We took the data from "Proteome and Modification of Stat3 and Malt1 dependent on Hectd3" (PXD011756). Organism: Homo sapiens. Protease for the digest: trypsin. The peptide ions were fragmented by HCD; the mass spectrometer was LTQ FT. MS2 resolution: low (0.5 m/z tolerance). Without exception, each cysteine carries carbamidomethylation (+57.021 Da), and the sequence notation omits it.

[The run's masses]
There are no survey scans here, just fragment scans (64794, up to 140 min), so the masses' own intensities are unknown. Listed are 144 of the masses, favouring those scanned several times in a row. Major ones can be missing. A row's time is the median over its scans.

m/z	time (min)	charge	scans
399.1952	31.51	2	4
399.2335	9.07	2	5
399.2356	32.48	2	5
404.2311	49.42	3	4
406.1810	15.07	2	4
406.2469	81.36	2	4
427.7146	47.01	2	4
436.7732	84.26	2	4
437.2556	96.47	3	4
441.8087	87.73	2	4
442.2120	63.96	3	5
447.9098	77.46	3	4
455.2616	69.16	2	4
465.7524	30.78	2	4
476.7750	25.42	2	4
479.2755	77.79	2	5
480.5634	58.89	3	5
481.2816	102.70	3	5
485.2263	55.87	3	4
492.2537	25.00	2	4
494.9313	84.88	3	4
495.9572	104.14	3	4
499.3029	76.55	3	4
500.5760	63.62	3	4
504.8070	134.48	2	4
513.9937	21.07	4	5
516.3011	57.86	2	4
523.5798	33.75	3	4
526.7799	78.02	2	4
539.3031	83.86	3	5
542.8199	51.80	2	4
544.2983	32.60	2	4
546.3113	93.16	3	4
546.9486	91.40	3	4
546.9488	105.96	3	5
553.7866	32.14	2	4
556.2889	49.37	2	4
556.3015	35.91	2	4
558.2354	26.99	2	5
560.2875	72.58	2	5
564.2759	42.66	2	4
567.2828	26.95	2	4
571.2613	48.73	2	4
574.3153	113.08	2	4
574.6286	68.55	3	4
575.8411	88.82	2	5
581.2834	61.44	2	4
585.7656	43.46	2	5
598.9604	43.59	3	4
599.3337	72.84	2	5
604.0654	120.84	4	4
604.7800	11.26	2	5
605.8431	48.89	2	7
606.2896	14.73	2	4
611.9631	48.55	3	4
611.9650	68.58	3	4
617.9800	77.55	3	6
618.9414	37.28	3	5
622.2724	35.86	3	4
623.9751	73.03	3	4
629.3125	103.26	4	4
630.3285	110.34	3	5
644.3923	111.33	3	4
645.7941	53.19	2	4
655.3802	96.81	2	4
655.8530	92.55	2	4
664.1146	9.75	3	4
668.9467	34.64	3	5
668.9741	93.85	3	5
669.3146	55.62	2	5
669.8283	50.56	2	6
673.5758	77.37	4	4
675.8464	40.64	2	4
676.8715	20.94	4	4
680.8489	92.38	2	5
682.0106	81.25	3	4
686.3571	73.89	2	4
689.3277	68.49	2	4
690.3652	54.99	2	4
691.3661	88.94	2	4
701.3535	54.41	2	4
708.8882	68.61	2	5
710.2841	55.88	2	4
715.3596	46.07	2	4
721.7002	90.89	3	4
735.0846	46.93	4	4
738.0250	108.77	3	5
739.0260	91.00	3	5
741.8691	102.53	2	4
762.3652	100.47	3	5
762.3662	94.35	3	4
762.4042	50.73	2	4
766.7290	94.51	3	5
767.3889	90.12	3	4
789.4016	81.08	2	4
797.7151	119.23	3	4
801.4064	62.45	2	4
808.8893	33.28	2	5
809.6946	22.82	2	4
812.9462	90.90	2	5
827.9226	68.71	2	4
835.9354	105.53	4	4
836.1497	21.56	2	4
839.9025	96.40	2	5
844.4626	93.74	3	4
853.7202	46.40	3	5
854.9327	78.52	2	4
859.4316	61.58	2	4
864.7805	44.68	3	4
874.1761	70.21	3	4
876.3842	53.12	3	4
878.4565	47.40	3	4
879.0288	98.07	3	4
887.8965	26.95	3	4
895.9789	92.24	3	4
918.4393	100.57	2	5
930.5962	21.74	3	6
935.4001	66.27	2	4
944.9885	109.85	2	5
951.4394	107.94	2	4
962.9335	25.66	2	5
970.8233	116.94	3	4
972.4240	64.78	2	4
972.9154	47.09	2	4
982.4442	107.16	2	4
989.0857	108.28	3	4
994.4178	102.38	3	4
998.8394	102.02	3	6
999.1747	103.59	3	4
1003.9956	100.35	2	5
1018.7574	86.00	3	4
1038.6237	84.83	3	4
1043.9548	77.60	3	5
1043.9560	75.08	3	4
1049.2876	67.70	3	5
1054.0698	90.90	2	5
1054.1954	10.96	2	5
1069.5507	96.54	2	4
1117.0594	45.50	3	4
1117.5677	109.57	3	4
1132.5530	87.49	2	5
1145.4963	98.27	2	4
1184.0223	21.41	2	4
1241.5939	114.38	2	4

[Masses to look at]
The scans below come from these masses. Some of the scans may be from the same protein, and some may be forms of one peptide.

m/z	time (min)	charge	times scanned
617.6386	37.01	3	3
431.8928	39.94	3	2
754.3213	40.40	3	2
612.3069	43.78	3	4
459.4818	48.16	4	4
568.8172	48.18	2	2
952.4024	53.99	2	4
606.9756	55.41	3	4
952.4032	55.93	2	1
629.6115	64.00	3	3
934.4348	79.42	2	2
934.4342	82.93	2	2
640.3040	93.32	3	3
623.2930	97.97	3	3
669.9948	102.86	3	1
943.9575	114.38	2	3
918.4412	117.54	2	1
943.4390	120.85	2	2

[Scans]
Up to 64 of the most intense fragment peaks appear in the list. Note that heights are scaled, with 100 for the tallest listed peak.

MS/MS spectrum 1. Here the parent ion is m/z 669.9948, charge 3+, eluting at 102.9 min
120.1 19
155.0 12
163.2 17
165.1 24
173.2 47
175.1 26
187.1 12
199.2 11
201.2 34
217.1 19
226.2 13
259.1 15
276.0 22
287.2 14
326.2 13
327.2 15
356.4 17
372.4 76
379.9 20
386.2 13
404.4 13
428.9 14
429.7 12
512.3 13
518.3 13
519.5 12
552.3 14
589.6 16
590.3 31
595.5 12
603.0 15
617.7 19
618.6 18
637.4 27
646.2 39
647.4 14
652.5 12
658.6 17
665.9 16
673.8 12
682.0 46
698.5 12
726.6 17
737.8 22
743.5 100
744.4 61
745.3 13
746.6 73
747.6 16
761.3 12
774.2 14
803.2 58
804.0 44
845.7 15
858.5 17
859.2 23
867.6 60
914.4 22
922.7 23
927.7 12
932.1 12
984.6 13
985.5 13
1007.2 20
Ion assignments: {"a1": 120.1, "y1": 175.1, "b2-NH3 or b4++": 259.1, "b2": 276.0, "y9++": 552.3, "y4": 590.3, "y10++": 617.7, "b5": 646.2, "b5 isotope": 647.4, "b11++": 652.5, "y11++": 682.0, "y12++": 746.6, "b6 or b13++": 774.2, "y13++": 803.2}
Leading candidate: M(+15.99)QQLEQMLTALDQMRR
Confidence: very strong, 99%
From: Signal transducer and activator of transcription 3 (STAT3, P40763)

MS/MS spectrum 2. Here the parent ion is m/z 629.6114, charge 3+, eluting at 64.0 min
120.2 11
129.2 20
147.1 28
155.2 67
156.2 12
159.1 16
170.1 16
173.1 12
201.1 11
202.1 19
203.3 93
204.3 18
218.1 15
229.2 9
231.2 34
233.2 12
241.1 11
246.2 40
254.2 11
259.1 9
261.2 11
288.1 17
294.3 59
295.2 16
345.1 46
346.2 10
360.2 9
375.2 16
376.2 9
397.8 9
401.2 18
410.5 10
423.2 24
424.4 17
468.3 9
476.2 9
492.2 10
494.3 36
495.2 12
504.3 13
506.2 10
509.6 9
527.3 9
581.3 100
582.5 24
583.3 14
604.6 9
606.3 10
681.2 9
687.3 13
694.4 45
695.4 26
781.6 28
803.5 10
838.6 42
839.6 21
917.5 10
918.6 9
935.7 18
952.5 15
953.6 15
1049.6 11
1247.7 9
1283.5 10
Ion assignments: {"Imm-F": 120.2, "y1-H2O": 129.2, "y1": 147.1, "a2": 203.3, "b2": 231.2, "y2": 294.3, "b3": 345.1, "y3": 423.2, "b4": 476.2, "y4": 494.3, "y4 isotope": 495.2, "y5": 581.3, "y5 isotope": 582.5, "y6": 694.4, "y6 isotope": 695.4, "y7": 781.6, "y8": 838.6, "y8 isotope": 839.6, "y9": 952.5, "b9": 1049.6}
Leading candidate: VMNMEESNNGSLSAEFK
Confidence: very strong, 99%
From: Signal transducer and activator of transcription 3 (STAT3, P40763)

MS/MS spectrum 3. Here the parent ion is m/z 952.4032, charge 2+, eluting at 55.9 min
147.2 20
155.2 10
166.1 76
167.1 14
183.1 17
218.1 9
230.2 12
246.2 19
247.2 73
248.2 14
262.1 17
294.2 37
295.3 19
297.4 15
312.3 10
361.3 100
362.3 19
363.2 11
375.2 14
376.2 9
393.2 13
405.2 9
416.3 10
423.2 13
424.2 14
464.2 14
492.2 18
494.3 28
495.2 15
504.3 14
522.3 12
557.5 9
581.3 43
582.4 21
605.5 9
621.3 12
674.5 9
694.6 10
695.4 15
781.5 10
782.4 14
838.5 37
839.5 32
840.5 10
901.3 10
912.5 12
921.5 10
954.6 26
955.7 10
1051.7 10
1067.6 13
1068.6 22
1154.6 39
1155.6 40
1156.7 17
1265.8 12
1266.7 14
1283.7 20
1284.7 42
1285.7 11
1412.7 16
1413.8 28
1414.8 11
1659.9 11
Against scan 2, this peptide measures about 16.98 Da heavier. Recurring here: scan 2's y1, y2, y3, y4, y5, y6, y7 and y8.
Ion assignments: {"y1": 147.2, "b2": 247.2, "y2": 294.2, "b3": 361.3, "b3 isotope": 362.3, "y3-H2O": 405.2, "y3": 423.2, "a4": 464.2, "b4": 492.2, "y4": 494.3, "y5": 581.3, "y5 isotope": 582.4, "b5": 621.3, "y6": 694.6, "y7": 781.5, "y8": 838.5, "y10": 1067.6, "y11": 1154.6, "y12": 1283.7, "y13": 1412.7}
Leading candidate: VM(+15.99)NMEESNN(+0.98)GSLSAEFK
Confidence: strong, 85%
Lower-ranked matches: VM(+15.99)NMEESN(+0.98)NGSLSAEFK - very weak, 10%
The site of the modification is ambiguous.
From: Signal transducer and activator of transcription 3 (STAT3, P40763)

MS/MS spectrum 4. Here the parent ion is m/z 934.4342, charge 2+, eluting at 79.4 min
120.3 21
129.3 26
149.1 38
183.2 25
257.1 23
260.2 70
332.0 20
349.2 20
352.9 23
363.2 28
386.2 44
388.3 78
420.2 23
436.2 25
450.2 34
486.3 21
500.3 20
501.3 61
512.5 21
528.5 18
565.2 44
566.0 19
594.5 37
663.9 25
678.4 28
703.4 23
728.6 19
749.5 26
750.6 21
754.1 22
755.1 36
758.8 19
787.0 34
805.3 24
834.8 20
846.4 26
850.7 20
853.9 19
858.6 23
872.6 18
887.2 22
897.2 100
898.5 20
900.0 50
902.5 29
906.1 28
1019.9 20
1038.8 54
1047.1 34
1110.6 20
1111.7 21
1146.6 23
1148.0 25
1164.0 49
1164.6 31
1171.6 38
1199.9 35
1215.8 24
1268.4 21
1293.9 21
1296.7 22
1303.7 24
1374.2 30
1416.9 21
Ion assignments: {"b2": 260.2, "b3": 388.3, "y3": 450.2, "b4": 501.3, "y4": 565.2, "y5": 678.4, "y6": 749.5, "y9": 1110.6, "b11": 1303.7}
Leading candidate: MQQLEQM(+15.99)LTALDQM(+15.99)R
Confidence: very strong, 99%
From: Signal transducer and activator of transcription 3 (STAT3, P40763)

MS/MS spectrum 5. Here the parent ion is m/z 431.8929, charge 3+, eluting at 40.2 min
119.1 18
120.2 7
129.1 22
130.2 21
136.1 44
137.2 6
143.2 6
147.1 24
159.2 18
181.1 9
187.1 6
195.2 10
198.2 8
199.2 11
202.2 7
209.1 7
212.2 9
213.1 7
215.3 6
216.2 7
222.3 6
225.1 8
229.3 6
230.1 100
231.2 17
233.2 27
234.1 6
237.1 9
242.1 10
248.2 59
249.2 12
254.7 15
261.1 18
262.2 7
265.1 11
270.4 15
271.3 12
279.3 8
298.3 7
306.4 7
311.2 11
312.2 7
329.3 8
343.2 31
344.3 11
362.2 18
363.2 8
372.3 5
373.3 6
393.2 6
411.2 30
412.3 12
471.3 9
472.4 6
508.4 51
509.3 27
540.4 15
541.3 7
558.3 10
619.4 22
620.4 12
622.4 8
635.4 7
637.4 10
Ion assignments: {"y1-H2O": 129.1, "Imm-Y": 136.1, "y1": 147.1, "a2": 202.2, "b2": 230.1, "y2": 248.2, "y4++": 254.7, "b6++": 329.3, "b3": 343.2, "y3-H2O": 393.2, "y3": 411.2, "b4": 471.3, "y4": 508.4, "b5": 558.3, "y5": 637.4}
Leading candidate: TQIQSVEPYTK
Confidence: very strong, 99%
From: Signal transducer and activator of transcription 3 (STAT3, P40763)

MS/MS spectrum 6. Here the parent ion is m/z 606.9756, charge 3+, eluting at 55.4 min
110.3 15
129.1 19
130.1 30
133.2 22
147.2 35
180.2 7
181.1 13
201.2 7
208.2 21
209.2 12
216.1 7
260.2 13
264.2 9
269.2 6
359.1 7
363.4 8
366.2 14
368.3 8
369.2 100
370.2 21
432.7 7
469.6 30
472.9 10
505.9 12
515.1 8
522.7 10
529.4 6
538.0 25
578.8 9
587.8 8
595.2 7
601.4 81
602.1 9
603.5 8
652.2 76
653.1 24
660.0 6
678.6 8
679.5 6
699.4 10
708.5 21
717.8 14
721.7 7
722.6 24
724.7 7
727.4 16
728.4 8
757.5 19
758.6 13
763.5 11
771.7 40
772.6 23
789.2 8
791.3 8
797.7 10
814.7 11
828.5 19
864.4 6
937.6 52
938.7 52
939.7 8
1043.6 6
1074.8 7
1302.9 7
Ion assignments: {"Imm-H": 110.3, "y1-H2O": 129.1, "y1-NH3": 130.1, "y1": 147.2, "y3++": 180.2, "b2-H2O": 208.2, "y2": 260.2, "y6++": 363.4, "b3-NH3": 369.2, "b3-NH3 isotope": 370.2, "b7-H2O++": 432.7, "y8++": 469.6, "y9++": 538.0, "parent-H2O+++": 601.4, "y10++": 603.5, "y11++": 652.2, "y6-NH3 or y12-H2O++": 708.5, "y12++": 717.8, "b6-H2O": 727.4, "b6-H2O isotope": 728.4, "b13-H2O++": 771.7, "y13++": 797.7, "b7-H2O": 864.4, "y8": 937.6, "y9": 1074.8, "y11": 1302.9}
Leading candidate: QPCMPMHPDRPLVIK
Confidence: very strong, 99%
From: Signal transducer and activator of transcription 3 (STAT3, P40763)

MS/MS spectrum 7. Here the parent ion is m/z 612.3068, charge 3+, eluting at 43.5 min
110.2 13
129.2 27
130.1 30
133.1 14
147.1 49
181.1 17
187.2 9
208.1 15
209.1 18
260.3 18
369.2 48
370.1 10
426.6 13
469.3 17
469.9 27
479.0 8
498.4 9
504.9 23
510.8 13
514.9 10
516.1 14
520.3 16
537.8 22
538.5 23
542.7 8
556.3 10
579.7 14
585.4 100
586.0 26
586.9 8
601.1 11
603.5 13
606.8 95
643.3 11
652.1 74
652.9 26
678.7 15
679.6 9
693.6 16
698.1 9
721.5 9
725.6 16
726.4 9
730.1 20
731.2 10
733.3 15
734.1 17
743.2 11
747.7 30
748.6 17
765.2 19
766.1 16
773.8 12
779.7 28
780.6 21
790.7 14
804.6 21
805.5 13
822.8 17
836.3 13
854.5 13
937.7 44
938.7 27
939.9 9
Against scan 6, this peptide measures about 15.99 Da heavier. Shared peaks include that scan's y1, y2, y8, y8++, y10++ and y11++.
Ion assignments: {"Imm-H": 110.2, "y1-H2O": 129.2, "y1": 147.1, "b2-H2O": 208.1, "y2": 260.3, "b3-NH3": 369.2, "b3-NH3 isotope": 370.1, "y8++": 469.3, "b8++": 498.4, "y10++": 603.5, "parent-H2O+++": 606.8, "y11++": 652.1, "y6 or y12++": 725.6, "y8": 937.7, "y8 isotope": 938.7}
Leading candidate: QPCM(+15.99)PMHPDRPLVIK
Confidence: very strong, 99%
From: Signal transducer and activator of transcription 3 (STAT3, P40763)

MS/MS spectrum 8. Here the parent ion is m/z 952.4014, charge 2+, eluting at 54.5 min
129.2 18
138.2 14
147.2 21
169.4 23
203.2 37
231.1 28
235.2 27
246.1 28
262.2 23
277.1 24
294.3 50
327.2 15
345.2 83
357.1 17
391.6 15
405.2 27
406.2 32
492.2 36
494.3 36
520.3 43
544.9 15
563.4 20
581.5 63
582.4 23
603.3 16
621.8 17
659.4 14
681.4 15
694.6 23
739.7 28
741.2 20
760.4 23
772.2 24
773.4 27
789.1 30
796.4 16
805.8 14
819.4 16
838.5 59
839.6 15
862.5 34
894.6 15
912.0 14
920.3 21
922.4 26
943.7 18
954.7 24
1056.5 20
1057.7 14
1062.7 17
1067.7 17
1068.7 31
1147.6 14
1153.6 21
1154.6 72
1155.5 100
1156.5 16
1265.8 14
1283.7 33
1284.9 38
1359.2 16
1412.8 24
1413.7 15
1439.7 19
Same precursor as scan 3. A modification may sit on another residue here, which would move the fragments between the two sites. Shared peaks include that scan's y2, y4, y5, y8, y10, y11, y12 and y13.
Ion assignments: {"y1-H2O": 129.2, "y1": 147.2, "a2": 203.2, "b2": 231.1, "y2-NH3": 277.1, "y2": 294.3, "b3-H2O": 327.2, "b3": 345.2, "y3-H2O": 405.2, "y3-NH3": 406.2, "b4": 492.2, "y4": 494.3, "y5-H2O": 563.4, "y5": 581.5, "y5 isotope": 582.4, "b5-H2O": 603.3, "b7-H2O": 819.4, "y8": 838.5, "y8 isotope": 839.6, "parent-H2O++": 943.7, "y10": 1067.7, "y11": 1154.6, "y12": 1283.7, "y13": 1412.8, "y13 isotope": 1413.7}
Leading candidate: VMNM(+15.99)EESNN(+0.98)GSLSAEFK
Confidence: strong, 90%
Lower-ranked matches: VMNM(+15.99)EESN(+0.98)NGSLSAEFK - very weak, 10%
The site of the modification is ambiguous.
From: Signal transducer and activator of transcription 3 (STAT3, P40763)

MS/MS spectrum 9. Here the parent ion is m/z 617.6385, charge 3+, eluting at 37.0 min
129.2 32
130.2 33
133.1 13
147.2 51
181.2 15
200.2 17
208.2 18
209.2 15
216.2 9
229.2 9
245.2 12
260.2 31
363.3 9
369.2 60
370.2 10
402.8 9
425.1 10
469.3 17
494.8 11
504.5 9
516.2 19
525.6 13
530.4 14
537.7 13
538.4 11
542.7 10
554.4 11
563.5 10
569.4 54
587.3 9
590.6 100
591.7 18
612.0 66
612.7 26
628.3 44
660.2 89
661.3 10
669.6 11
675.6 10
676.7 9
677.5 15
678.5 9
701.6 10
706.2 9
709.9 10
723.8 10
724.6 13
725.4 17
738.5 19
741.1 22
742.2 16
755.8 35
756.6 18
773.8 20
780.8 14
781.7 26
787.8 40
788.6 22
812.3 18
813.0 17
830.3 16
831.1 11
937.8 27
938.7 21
Against scan 7, the neutral mass is about 16.00 Da heavier. Shared peaks include scan 7's y1, y2, y8 and y8++. Shifted by that mass, divided by the ion's charge: that scan's y11++ to 660.2.
Ion assignments: {"y1-H2O": 129.2, "y1": 147.2, "b2-H2O": 208.2, "y2": 260.2, "b3-NH3": 369.2, "b3-NH3 isotope": 370.2, "y8++": 469.3, "b4-NH3": 516.2, "y5": 569.4, "y11++": 660.2, "y6": 725.4, "y8": 937.8}
Leading candidate: QPCM(+15.99)PM(+15.99)HPDRPLVIK
Confidence: very strong, 99%
From: Signal transducer and activator of transcription 3 (STAT3, P40763)

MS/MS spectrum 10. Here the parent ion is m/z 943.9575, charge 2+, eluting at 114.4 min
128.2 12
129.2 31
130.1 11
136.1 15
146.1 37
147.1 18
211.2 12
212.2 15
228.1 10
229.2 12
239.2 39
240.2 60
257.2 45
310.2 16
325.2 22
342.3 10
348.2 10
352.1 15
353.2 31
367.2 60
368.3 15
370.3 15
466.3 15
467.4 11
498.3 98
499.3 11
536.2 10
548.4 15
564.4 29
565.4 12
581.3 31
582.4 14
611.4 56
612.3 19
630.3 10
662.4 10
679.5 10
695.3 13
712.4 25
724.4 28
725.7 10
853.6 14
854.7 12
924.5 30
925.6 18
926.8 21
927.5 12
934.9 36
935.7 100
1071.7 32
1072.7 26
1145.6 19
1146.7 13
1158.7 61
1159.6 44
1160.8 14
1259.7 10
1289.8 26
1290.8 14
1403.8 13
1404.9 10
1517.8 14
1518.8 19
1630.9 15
Ion assignments: {"y1-H2O": 129.2, "Imm-Y": 136.1, "a2": 229.2, "b2-H2O": 239.2, "b2-NH3": 240.2, "b2": 257.2, "y2": 310.2, "a3": 342.3, "y3": 367.2, "y3 isotope": 368.3, "b3": 370.3, "b4-H2O": 466.3, "y4": 498.3, "y4 isotope": 499.3, "b5-NH3": 581.3, "b5-NH3 isotope": 582.4, "y5": 611.4, "y5 isotope": 612.3, "b6-NH3": 712.4, "y6": 724.4, "y7": 853.6, "y8": 924.5, "y8 isotope": 925.6, "parent-H2O++": 934.9, "y9": 1071.7, "y9 isotope": 1072.7, "b10-H2O": 1145.6, "b10-H2O isotope": 1146.7, "y10": 1158.7, "y10 isotope": 1159.6, "b11-NH3": 1259.7, "y11": 1289.8, "y11 isotope": 1290.8, "y12": 1403.8, "y12 isotope": 1404.9, "y13": 1517.8, "y14": 1630.9}
Leading candidate: QQLNNMSFAEIIMGYK
Confidence: very strong, 99%
From: Signal transducer and activator of transcription 3 (STAT3, P40763)

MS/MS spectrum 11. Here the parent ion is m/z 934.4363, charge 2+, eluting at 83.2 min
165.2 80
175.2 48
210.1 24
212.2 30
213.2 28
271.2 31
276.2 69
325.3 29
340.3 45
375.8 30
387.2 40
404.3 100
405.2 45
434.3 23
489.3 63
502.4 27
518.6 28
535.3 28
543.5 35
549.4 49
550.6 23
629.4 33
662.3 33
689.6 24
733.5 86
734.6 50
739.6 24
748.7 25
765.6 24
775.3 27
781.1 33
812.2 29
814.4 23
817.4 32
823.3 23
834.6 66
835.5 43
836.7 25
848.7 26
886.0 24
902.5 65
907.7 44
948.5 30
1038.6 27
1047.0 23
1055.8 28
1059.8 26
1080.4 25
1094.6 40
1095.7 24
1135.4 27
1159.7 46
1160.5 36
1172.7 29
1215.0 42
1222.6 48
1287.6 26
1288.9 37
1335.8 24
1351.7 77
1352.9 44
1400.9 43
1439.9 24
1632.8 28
Ion assignments: {"y1": 175.2, "b2": 276.2, "b3-NH3": 387.2, "b3": 404.3, "y3": 434.3, "y4": 549.4, "b5-NH3": 629.4, "y5": 662.3, "y6": 733.5, "y6 isotope": 734.6, "y7": 834.6, "y7 isotope": 835.5, "y9": 1094.6, "y9 isotope": 1095.7, "y10": 1222.6, "y11": 1351.7, "y11 isotope": 1352.9}
Leading candidate: M(+15.99)QQLEQM(+15.99)LTALDQMR
Confidence: very strong, 99%
From: Signal transducer and activator of transcription 3 (STAT3, P40763)

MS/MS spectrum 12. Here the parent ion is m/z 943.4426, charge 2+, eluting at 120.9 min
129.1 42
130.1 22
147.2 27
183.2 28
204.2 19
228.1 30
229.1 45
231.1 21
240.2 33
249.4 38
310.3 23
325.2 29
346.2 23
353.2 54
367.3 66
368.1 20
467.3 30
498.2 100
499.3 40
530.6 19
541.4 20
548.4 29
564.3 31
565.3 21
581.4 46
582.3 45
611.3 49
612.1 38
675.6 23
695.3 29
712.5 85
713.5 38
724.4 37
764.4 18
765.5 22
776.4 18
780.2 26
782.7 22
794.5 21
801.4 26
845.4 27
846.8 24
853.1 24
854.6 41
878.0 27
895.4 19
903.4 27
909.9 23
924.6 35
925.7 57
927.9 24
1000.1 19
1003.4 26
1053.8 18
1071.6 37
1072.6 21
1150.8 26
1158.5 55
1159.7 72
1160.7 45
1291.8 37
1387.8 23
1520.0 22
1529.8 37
Against scan 10, this peptide measures about 1.03 Da lighter. Recurring here: that scan's y2, y3, y4, y5, y6, y8, y9 and y10.
Ion assignments: {"y1-H2O": 129.1, "y1": 147.2, "b2": 240.2, "y2": 310.3, "a3": 325.2, "b3": 353.2, "y3": 367.3, "y3 isotope": 368.1, "b4": 467.3, "y4": 498.2, "y4 isotope": 499.3, "b5-NH3": 564.3, "b5": 581.4, "y5": 611.3, "y6": 724.4, "y8": 924.6, "y9": 1071.6, "y9 isotope": 1072.6, "y10": 1158.5}
Leading candidate: (-17.03)-QQLNNM(+15.99)SFAEIIMGYK
Confidence: very strong, 99%
From: Signal transducer and activator of transcription 3 (STAT3, P40763)

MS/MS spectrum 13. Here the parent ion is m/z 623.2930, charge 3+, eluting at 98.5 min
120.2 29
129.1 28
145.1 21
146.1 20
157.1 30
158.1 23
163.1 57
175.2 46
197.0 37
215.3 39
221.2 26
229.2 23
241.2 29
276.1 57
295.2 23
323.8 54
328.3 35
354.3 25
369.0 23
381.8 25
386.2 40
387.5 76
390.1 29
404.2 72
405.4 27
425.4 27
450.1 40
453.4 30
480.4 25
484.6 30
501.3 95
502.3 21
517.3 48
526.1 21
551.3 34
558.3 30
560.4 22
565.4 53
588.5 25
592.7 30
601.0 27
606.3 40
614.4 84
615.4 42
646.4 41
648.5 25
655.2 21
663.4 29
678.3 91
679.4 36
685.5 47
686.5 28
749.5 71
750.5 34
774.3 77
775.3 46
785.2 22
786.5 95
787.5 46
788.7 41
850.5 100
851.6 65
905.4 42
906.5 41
The same neutral mass as scan 11, in a different charge state, but 15 min later. A modification may sit on another residue here, which would move the fragments between the two sites. The peaks in common include scan 11's b2, b3 and y1.
Ion assignments: {"a1": 120.2, "y1-H2O": 157.1, "y1": 175.2, "b2": 276.1, "b3-H2O": 386.2, "b3": 404.2, "b3 isotope": 405.4, "b7++": 453.4, "b4": 517.3, "b9++": 560.4, "y4": 565.4, "b5": 646.4, "y5": 678.3, "y5 isotope": 679.4, "y6": 749.5, "y6 isotope": 750.5, "b6 or b13++": 774.3, "y7": 850.5, "y7 isotope": 851.6, "b7": 905.4}
Leading candidate: M(+15.99)QQLEQMLTALDQM(+15.99)R
Confidence: very strong, 99%
From: Signal transducer and activator of transcription 3 (STAT3, P40763)

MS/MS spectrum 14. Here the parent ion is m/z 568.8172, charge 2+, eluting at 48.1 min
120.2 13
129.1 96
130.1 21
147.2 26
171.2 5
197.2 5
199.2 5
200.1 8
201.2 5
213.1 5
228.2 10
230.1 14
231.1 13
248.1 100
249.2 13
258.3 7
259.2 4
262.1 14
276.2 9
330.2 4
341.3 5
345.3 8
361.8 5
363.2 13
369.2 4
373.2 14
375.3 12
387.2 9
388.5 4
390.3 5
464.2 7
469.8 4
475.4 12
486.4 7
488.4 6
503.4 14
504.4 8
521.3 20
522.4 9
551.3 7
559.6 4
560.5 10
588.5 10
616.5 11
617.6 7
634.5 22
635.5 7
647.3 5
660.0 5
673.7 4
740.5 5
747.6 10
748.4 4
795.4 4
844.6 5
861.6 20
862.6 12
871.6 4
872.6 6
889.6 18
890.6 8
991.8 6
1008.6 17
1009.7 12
Ion assignments: {"Imm-F": 120.2, "y1-H2O": 129.1, "y1": 147.2, "y2-H2O": 230.1, "y2 or a2": 248.1, "b2-H2O": 258.3, "b2": 276.2, "y3-H2O": 345.3, "y3": 363.2, "b3-NH3": 373.2, "b3": 390.3, "y4": 464.2, "a4": 475.4, "b4-NH3": 486.4, "b4": 503.4, "y5": 521.3, "a5": 588.5, "b5": 616.5, "y6": 634.5, "y6 isotope": 635.5, "y7": 747.6, "y7 isotope": 748.4, "y8": 861.6, "y8 isotope": 862.6, "b8-H2O": 871.6, "b8-NH3": 872.6, "b8": 889.6, "b8 isotope": 890.6, "y9": 1008.6, "y9 isotope": 1009.7}
Leading candidate: KFNILGTN(+0.98)TK
Confidence: very strong, 99%
From: Signal transducer and activator of transcription 3 (STAT3, P40763)

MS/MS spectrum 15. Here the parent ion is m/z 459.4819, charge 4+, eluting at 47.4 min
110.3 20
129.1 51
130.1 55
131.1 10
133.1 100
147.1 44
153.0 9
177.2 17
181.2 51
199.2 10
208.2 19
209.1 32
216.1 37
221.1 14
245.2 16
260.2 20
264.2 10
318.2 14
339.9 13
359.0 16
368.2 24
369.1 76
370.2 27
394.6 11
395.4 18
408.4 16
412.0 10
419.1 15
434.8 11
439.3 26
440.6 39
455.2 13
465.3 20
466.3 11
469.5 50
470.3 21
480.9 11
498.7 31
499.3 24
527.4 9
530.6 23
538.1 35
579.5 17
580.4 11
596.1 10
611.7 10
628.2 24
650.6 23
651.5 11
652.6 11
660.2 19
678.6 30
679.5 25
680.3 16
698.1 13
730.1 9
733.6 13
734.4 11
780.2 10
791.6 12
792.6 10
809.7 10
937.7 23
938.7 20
The same neutral mass as scan 7, at another charge, but 4 min later. A modification may sit on another residue here, which would move the fragments between the two sites. Recurring here: scan 7's b8++, y1, y2, y8 and y8++.
Ion assignments: {"Imm-H": 110.3, "y1-H2O": 129.1, "y1": 147.1, "b2-H2O": 208.2, "b2-NH3": 209.1, "y2": 260.2, "b3-H2O": 368.2, "b3-NH3": 369.1, "b3-NH3 isotope": 370.2, "y11+++": 440.6, "y8++": 469.5, "b8++": 498.7, "y9++": 538.1, "y10++": 611.7, "y11++": 660.2, "y8": 937.7}
Leading candidate: QPCMPM(+15.99)HPDRPLVIK
Confidence: strong, 85%
Lower-ranked matches: QPCM(+15.99)PMHPDRPLVIK - very weak, 10%
The site of the modification is ambiguous.
From: Signal transducer and activator of transcription 3 (STAT3, P40763)

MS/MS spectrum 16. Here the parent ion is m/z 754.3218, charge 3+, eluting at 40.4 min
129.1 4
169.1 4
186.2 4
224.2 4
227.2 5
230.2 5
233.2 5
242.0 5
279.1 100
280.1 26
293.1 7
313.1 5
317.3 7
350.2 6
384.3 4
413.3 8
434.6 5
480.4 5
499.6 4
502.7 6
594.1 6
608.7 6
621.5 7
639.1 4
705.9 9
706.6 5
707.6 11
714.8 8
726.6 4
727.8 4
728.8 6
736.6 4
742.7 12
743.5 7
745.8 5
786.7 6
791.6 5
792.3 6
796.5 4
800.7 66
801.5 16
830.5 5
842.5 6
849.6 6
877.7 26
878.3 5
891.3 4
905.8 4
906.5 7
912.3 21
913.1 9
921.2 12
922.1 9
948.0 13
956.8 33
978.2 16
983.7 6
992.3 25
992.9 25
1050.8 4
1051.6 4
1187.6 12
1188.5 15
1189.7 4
Ion assignments: {"y2": 279.1, "y3": 350.2, "b9++": 594.1, "b11++": 707.6, "b12++": 742.7, "b13++": 800.7, "b15++": 877.7, "y17++": 891.3, "b16-NH3++ or b16-H2O++": 912.3, "b7 or b16++": 921.2, "b17++": 956.8, "b18++": 992.3, "b9": 1187.6}
Leading candidate: YCRPESQEHPEADPGSAAPY
Confidence: very strong, 99%
From: Signal transducer and activator of transcription 3 (STAT3, P40763)

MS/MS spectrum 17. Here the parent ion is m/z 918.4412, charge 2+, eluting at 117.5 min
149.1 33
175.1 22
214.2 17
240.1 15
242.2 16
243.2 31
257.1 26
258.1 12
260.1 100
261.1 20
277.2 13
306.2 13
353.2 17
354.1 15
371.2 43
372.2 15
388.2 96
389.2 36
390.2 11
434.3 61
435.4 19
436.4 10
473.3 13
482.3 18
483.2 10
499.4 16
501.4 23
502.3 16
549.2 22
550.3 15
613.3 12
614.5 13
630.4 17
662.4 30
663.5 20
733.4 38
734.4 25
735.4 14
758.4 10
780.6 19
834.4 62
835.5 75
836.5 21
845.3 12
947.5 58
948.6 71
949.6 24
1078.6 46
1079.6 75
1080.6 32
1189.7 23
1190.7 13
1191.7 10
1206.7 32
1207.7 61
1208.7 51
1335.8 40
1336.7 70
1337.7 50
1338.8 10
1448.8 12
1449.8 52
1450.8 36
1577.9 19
Against scan 4, the neutral mass is about 31.99 Da lighter. Recurring here: scan 4's b2, b3 and b4. Shifted by that mass: that scan's y9 to 1078.6.
Ion assignments: {"y1": 175.1, "b2-H2O": 242.2, "b2-NH3": 243.2, "b2": 260.1, "y2": 306.2, "b3-NH3": 371.2, "b3-NH3 isotope": 372.2, "b3": 388.2, "b3 isotope": 389.2, "y3": 434.3, "y3 isotope": 435.4, "a4": 473.3, "b4": 501.4, "y4": 549.2, "b5-NH3": 613.3, "b5": 630.4, "y5": 662.4, "y6": 733.4, "b6": 758.4, "y7": 834.4, "y8": 947.5, "y9": 1078.6, "y10-NH3": 1189.7, "y10-NH3 isotope": 1190.7, "y10": 1206.7, "y11": 1335.8, "y12": 1448.8}
Leading candidate: MQQLEQMLTALDQMR
Confidence: very strong, 99%
From: Signal transducer and activator of transcription 3 (STAT3, P40763)

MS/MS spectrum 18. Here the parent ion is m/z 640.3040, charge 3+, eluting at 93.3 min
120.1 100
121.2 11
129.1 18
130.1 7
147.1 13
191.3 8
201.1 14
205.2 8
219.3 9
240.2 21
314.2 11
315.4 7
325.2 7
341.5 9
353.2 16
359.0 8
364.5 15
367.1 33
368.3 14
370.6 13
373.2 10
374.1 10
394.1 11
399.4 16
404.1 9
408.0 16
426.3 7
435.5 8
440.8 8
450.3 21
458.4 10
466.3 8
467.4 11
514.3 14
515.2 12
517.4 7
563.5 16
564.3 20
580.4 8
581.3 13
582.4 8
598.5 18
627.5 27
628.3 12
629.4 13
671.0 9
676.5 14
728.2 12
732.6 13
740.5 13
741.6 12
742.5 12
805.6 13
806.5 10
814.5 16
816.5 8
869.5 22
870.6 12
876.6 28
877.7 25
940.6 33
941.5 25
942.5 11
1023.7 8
Ion assignments: {"Imm-F": 120.1, "y1": 147.1, "b2-NH3": 240.2, "b3-NH3": 353.2, "y3": 367.1, "y7++": 435.5, "b4-H2O": 466.3, "y4": 514.3, "b5-H2O": 580.4, "b5": 598.5, "y5": 627.5, "y5 isotope": 628.3, "y6": 740.5, "b14++": 805.6, "b7-H2O": 814.5, "y7": 869.5, "y7 isotope": 870.6, "y8": 940.6, "y8 isotope": 941.5}
Leading candidate: QQLNNM(+15.99)SFAEIIM(+15.99)GYK
Confidence: very strong, 99%
From: Signal transducer and activator of transcription 3 (STAT3, P40763)

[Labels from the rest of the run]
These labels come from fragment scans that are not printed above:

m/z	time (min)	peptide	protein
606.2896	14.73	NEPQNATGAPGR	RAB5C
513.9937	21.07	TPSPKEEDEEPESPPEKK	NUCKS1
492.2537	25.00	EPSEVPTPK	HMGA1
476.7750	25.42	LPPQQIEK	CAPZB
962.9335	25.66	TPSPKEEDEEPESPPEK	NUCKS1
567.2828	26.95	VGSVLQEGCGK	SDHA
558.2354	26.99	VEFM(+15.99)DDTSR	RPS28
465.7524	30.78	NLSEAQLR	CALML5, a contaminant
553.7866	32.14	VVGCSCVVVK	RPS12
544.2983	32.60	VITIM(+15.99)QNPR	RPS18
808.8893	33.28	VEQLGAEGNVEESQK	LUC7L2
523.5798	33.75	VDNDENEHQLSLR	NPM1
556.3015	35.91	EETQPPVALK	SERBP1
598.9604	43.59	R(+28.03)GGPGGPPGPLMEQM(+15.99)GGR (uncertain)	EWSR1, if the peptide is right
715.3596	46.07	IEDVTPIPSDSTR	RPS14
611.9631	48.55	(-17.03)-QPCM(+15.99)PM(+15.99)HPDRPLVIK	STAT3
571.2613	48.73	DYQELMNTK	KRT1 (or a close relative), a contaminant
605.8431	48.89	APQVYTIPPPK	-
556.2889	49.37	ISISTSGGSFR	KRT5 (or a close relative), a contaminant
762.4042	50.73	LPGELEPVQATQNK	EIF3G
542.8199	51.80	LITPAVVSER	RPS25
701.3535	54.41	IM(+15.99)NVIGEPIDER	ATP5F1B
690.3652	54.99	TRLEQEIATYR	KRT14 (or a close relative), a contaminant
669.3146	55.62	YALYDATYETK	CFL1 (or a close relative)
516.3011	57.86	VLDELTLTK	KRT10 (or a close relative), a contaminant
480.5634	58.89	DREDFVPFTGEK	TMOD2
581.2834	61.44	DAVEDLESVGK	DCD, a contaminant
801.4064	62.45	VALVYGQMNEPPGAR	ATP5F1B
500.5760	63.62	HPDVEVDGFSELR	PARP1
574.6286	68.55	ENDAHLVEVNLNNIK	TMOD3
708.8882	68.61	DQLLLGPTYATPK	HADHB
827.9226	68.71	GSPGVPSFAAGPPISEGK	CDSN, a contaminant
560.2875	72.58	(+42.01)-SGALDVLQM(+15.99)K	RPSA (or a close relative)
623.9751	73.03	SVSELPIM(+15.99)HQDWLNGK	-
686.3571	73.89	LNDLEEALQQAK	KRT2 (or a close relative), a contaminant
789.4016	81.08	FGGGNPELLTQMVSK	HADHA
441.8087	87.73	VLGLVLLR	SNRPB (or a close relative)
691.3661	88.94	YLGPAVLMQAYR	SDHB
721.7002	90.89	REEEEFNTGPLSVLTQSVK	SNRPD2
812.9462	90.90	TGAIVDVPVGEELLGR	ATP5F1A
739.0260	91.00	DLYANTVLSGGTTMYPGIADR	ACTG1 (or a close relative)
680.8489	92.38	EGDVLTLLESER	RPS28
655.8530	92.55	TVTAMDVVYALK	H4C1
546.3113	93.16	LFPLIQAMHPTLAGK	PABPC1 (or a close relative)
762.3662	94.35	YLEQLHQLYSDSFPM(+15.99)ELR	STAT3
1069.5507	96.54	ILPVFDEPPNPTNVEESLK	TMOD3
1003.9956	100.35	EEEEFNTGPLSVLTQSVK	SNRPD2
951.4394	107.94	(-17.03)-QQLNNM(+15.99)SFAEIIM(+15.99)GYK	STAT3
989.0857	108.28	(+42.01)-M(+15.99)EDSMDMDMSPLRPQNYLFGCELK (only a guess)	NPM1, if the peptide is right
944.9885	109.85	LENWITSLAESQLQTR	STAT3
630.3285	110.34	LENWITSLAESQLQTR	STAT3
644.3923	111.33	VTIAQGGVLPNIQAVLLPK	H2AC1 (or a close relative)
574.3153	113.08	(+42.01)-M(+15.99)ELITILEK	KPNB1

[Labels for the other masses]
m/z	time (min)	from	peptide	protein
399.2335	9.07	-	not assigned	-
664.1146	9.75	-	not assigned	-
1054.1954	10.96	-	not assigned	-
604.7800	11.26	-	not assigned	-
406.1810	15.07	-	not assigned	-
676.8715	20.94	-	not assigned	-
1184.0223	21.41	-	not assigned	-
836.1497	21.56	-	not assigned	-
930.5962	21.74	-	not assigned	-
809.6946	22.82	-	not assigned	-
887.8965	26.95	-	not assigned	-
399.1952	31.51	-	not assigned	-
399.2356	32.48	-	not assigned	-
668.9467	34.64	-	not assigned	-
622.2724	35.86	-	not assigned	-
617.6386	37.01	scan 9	QPCM(+15.99)PM(+15.99)HPDRPLVIK	STAT3
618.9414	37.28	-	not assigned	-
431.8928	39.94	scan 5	TQIQSVEPYTK	STAT3
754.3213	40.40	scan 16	YCRPESQEHPEADPGSAAPY	STAT3
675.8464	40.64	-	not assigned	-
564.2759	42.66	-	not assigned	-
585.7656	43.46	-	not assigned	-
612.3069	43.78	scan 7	QPCM(+15.99)PMHPDRPLVIK	STAT3
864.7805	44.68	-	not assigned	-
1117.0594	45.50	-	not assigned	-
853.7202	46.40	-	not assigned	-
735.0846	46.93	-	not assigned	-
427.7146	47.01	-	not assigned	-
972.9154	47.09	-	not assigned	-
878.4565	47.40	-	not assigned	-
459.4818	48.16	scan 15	QPCMPM(+15.99)HPDRPLVIK (site uncertain)	STAT3
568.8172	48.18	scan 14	KFNILGTN(+0.98)TK	STAT3
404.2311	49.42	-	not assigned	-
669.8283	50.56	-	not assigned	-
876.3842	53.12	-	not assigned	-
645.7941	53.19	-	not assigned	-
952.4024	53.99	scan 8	VMNM(+15.99)EESNN(+0.98)GSLSAEFK (site uncertain)	STAT3
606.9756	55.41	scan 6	QPCMPMHPDRPLVIK	STAT3
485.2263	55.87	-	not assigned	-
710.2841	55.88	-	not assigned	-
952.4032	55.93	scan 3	VM(+15.99)NMEESNN(+0.98)GSLSAEFK (site uncertain)	STAT3
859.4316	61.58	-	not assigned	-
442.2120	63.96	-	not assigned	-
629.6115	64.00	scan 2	VMNMEESNNGSLSAEFK	STAT3
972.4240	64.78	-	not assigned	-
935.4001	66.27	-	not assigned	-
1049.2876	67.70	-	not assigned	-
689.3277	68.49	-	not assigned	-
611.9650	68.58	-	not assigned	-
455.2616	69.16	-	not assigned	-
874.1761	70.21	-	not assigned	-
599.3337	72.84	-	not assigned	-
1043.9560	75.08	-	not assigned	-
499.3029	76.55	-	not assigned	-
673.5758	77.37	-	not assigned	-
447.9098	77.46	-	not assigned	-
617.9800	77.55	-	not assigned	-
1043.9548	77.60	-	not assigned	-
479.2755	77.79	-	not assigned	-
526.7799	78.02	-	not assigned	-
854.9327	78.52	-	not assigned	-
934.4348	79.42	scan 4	MQQLEQM(+15.99)LTALDQM(+15.99)R	STAT3
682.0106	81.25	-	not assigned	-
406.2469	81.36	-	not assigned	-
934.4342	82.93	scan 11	M(+15.99)QQLEQM(+15.99)LTALDQMR	STAT3
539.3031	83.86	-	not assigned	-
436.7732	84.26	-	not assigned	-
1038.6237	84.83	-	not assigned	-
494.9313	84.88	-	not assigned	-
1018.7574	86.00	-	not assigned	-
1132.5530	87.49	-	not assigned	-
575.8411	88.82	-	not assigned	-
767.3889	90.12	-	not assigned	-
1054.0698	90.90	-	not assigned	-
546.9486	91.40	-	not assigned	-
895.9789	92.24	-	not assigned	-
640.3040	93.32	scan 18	QQLNNM(+15.99)SFAEIIM(+15.99)GYK	STAT3
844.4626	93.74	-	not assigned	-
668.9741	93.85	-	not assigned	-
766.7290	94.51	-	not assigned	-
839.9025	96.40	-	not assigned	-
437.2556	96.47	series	likely a PEG-type polymer or detergent, in a series 44.026 Da apart in neutral mass	-
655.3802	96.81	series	likely a PEG-type polymer or detergent, in a series 44.026 Da apart in neutral mass	-
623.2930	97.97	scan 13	M(+15.99)QQLEQMLTALDQM(+15.99)R	STAT3
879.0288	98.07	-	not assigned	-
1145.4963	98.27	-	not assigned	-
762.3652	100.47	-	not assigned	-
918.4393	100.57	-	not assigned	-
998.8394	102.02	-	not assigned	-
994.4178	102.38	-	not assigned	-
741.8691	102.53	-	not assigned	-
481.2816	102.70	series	likely a PEG-type polymer or detergent, in a series 44.026 Da apart in neutral mass	-
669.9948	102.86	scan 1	M(+15.99)QQLEQMLTALDQMRR	STAT3
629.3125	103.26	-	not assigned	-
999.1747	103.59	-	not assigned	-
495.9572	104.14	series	likely a PEG-type polymer or detergent, in a series 44.026 Da apart in neutral mass	-
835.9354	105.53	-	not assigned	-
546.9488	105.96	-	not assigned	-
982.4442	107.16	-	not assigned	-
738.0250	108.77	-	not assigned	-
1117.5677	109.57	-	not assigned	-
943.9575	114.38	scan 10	QQLNNMSFAEIIMGYK	STAT3
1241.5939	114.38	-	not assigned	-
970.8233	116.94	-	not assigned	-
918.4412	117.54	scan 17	MQQLEQMLTALDQMR	STAT3
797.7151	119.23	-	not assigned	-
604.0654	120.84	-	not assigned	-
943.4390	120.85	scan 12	(-17.03)-QQLNNM(+15.99)SFAEIIMGYK	STAT3
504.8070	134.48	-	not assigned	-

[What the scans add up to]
- Scans 1, 2, 3, 4, 5, 6, 7, 8, 9, 10, 11, 12, 13, 14, 15, 16, 17 and 18: 8 peptides of Signal transducer and activator of transcription 3 (STAT3, P40763). These scans cover residues 200-215, 326-340, 383-409, 632-658 and 686-705 of its 770 residues.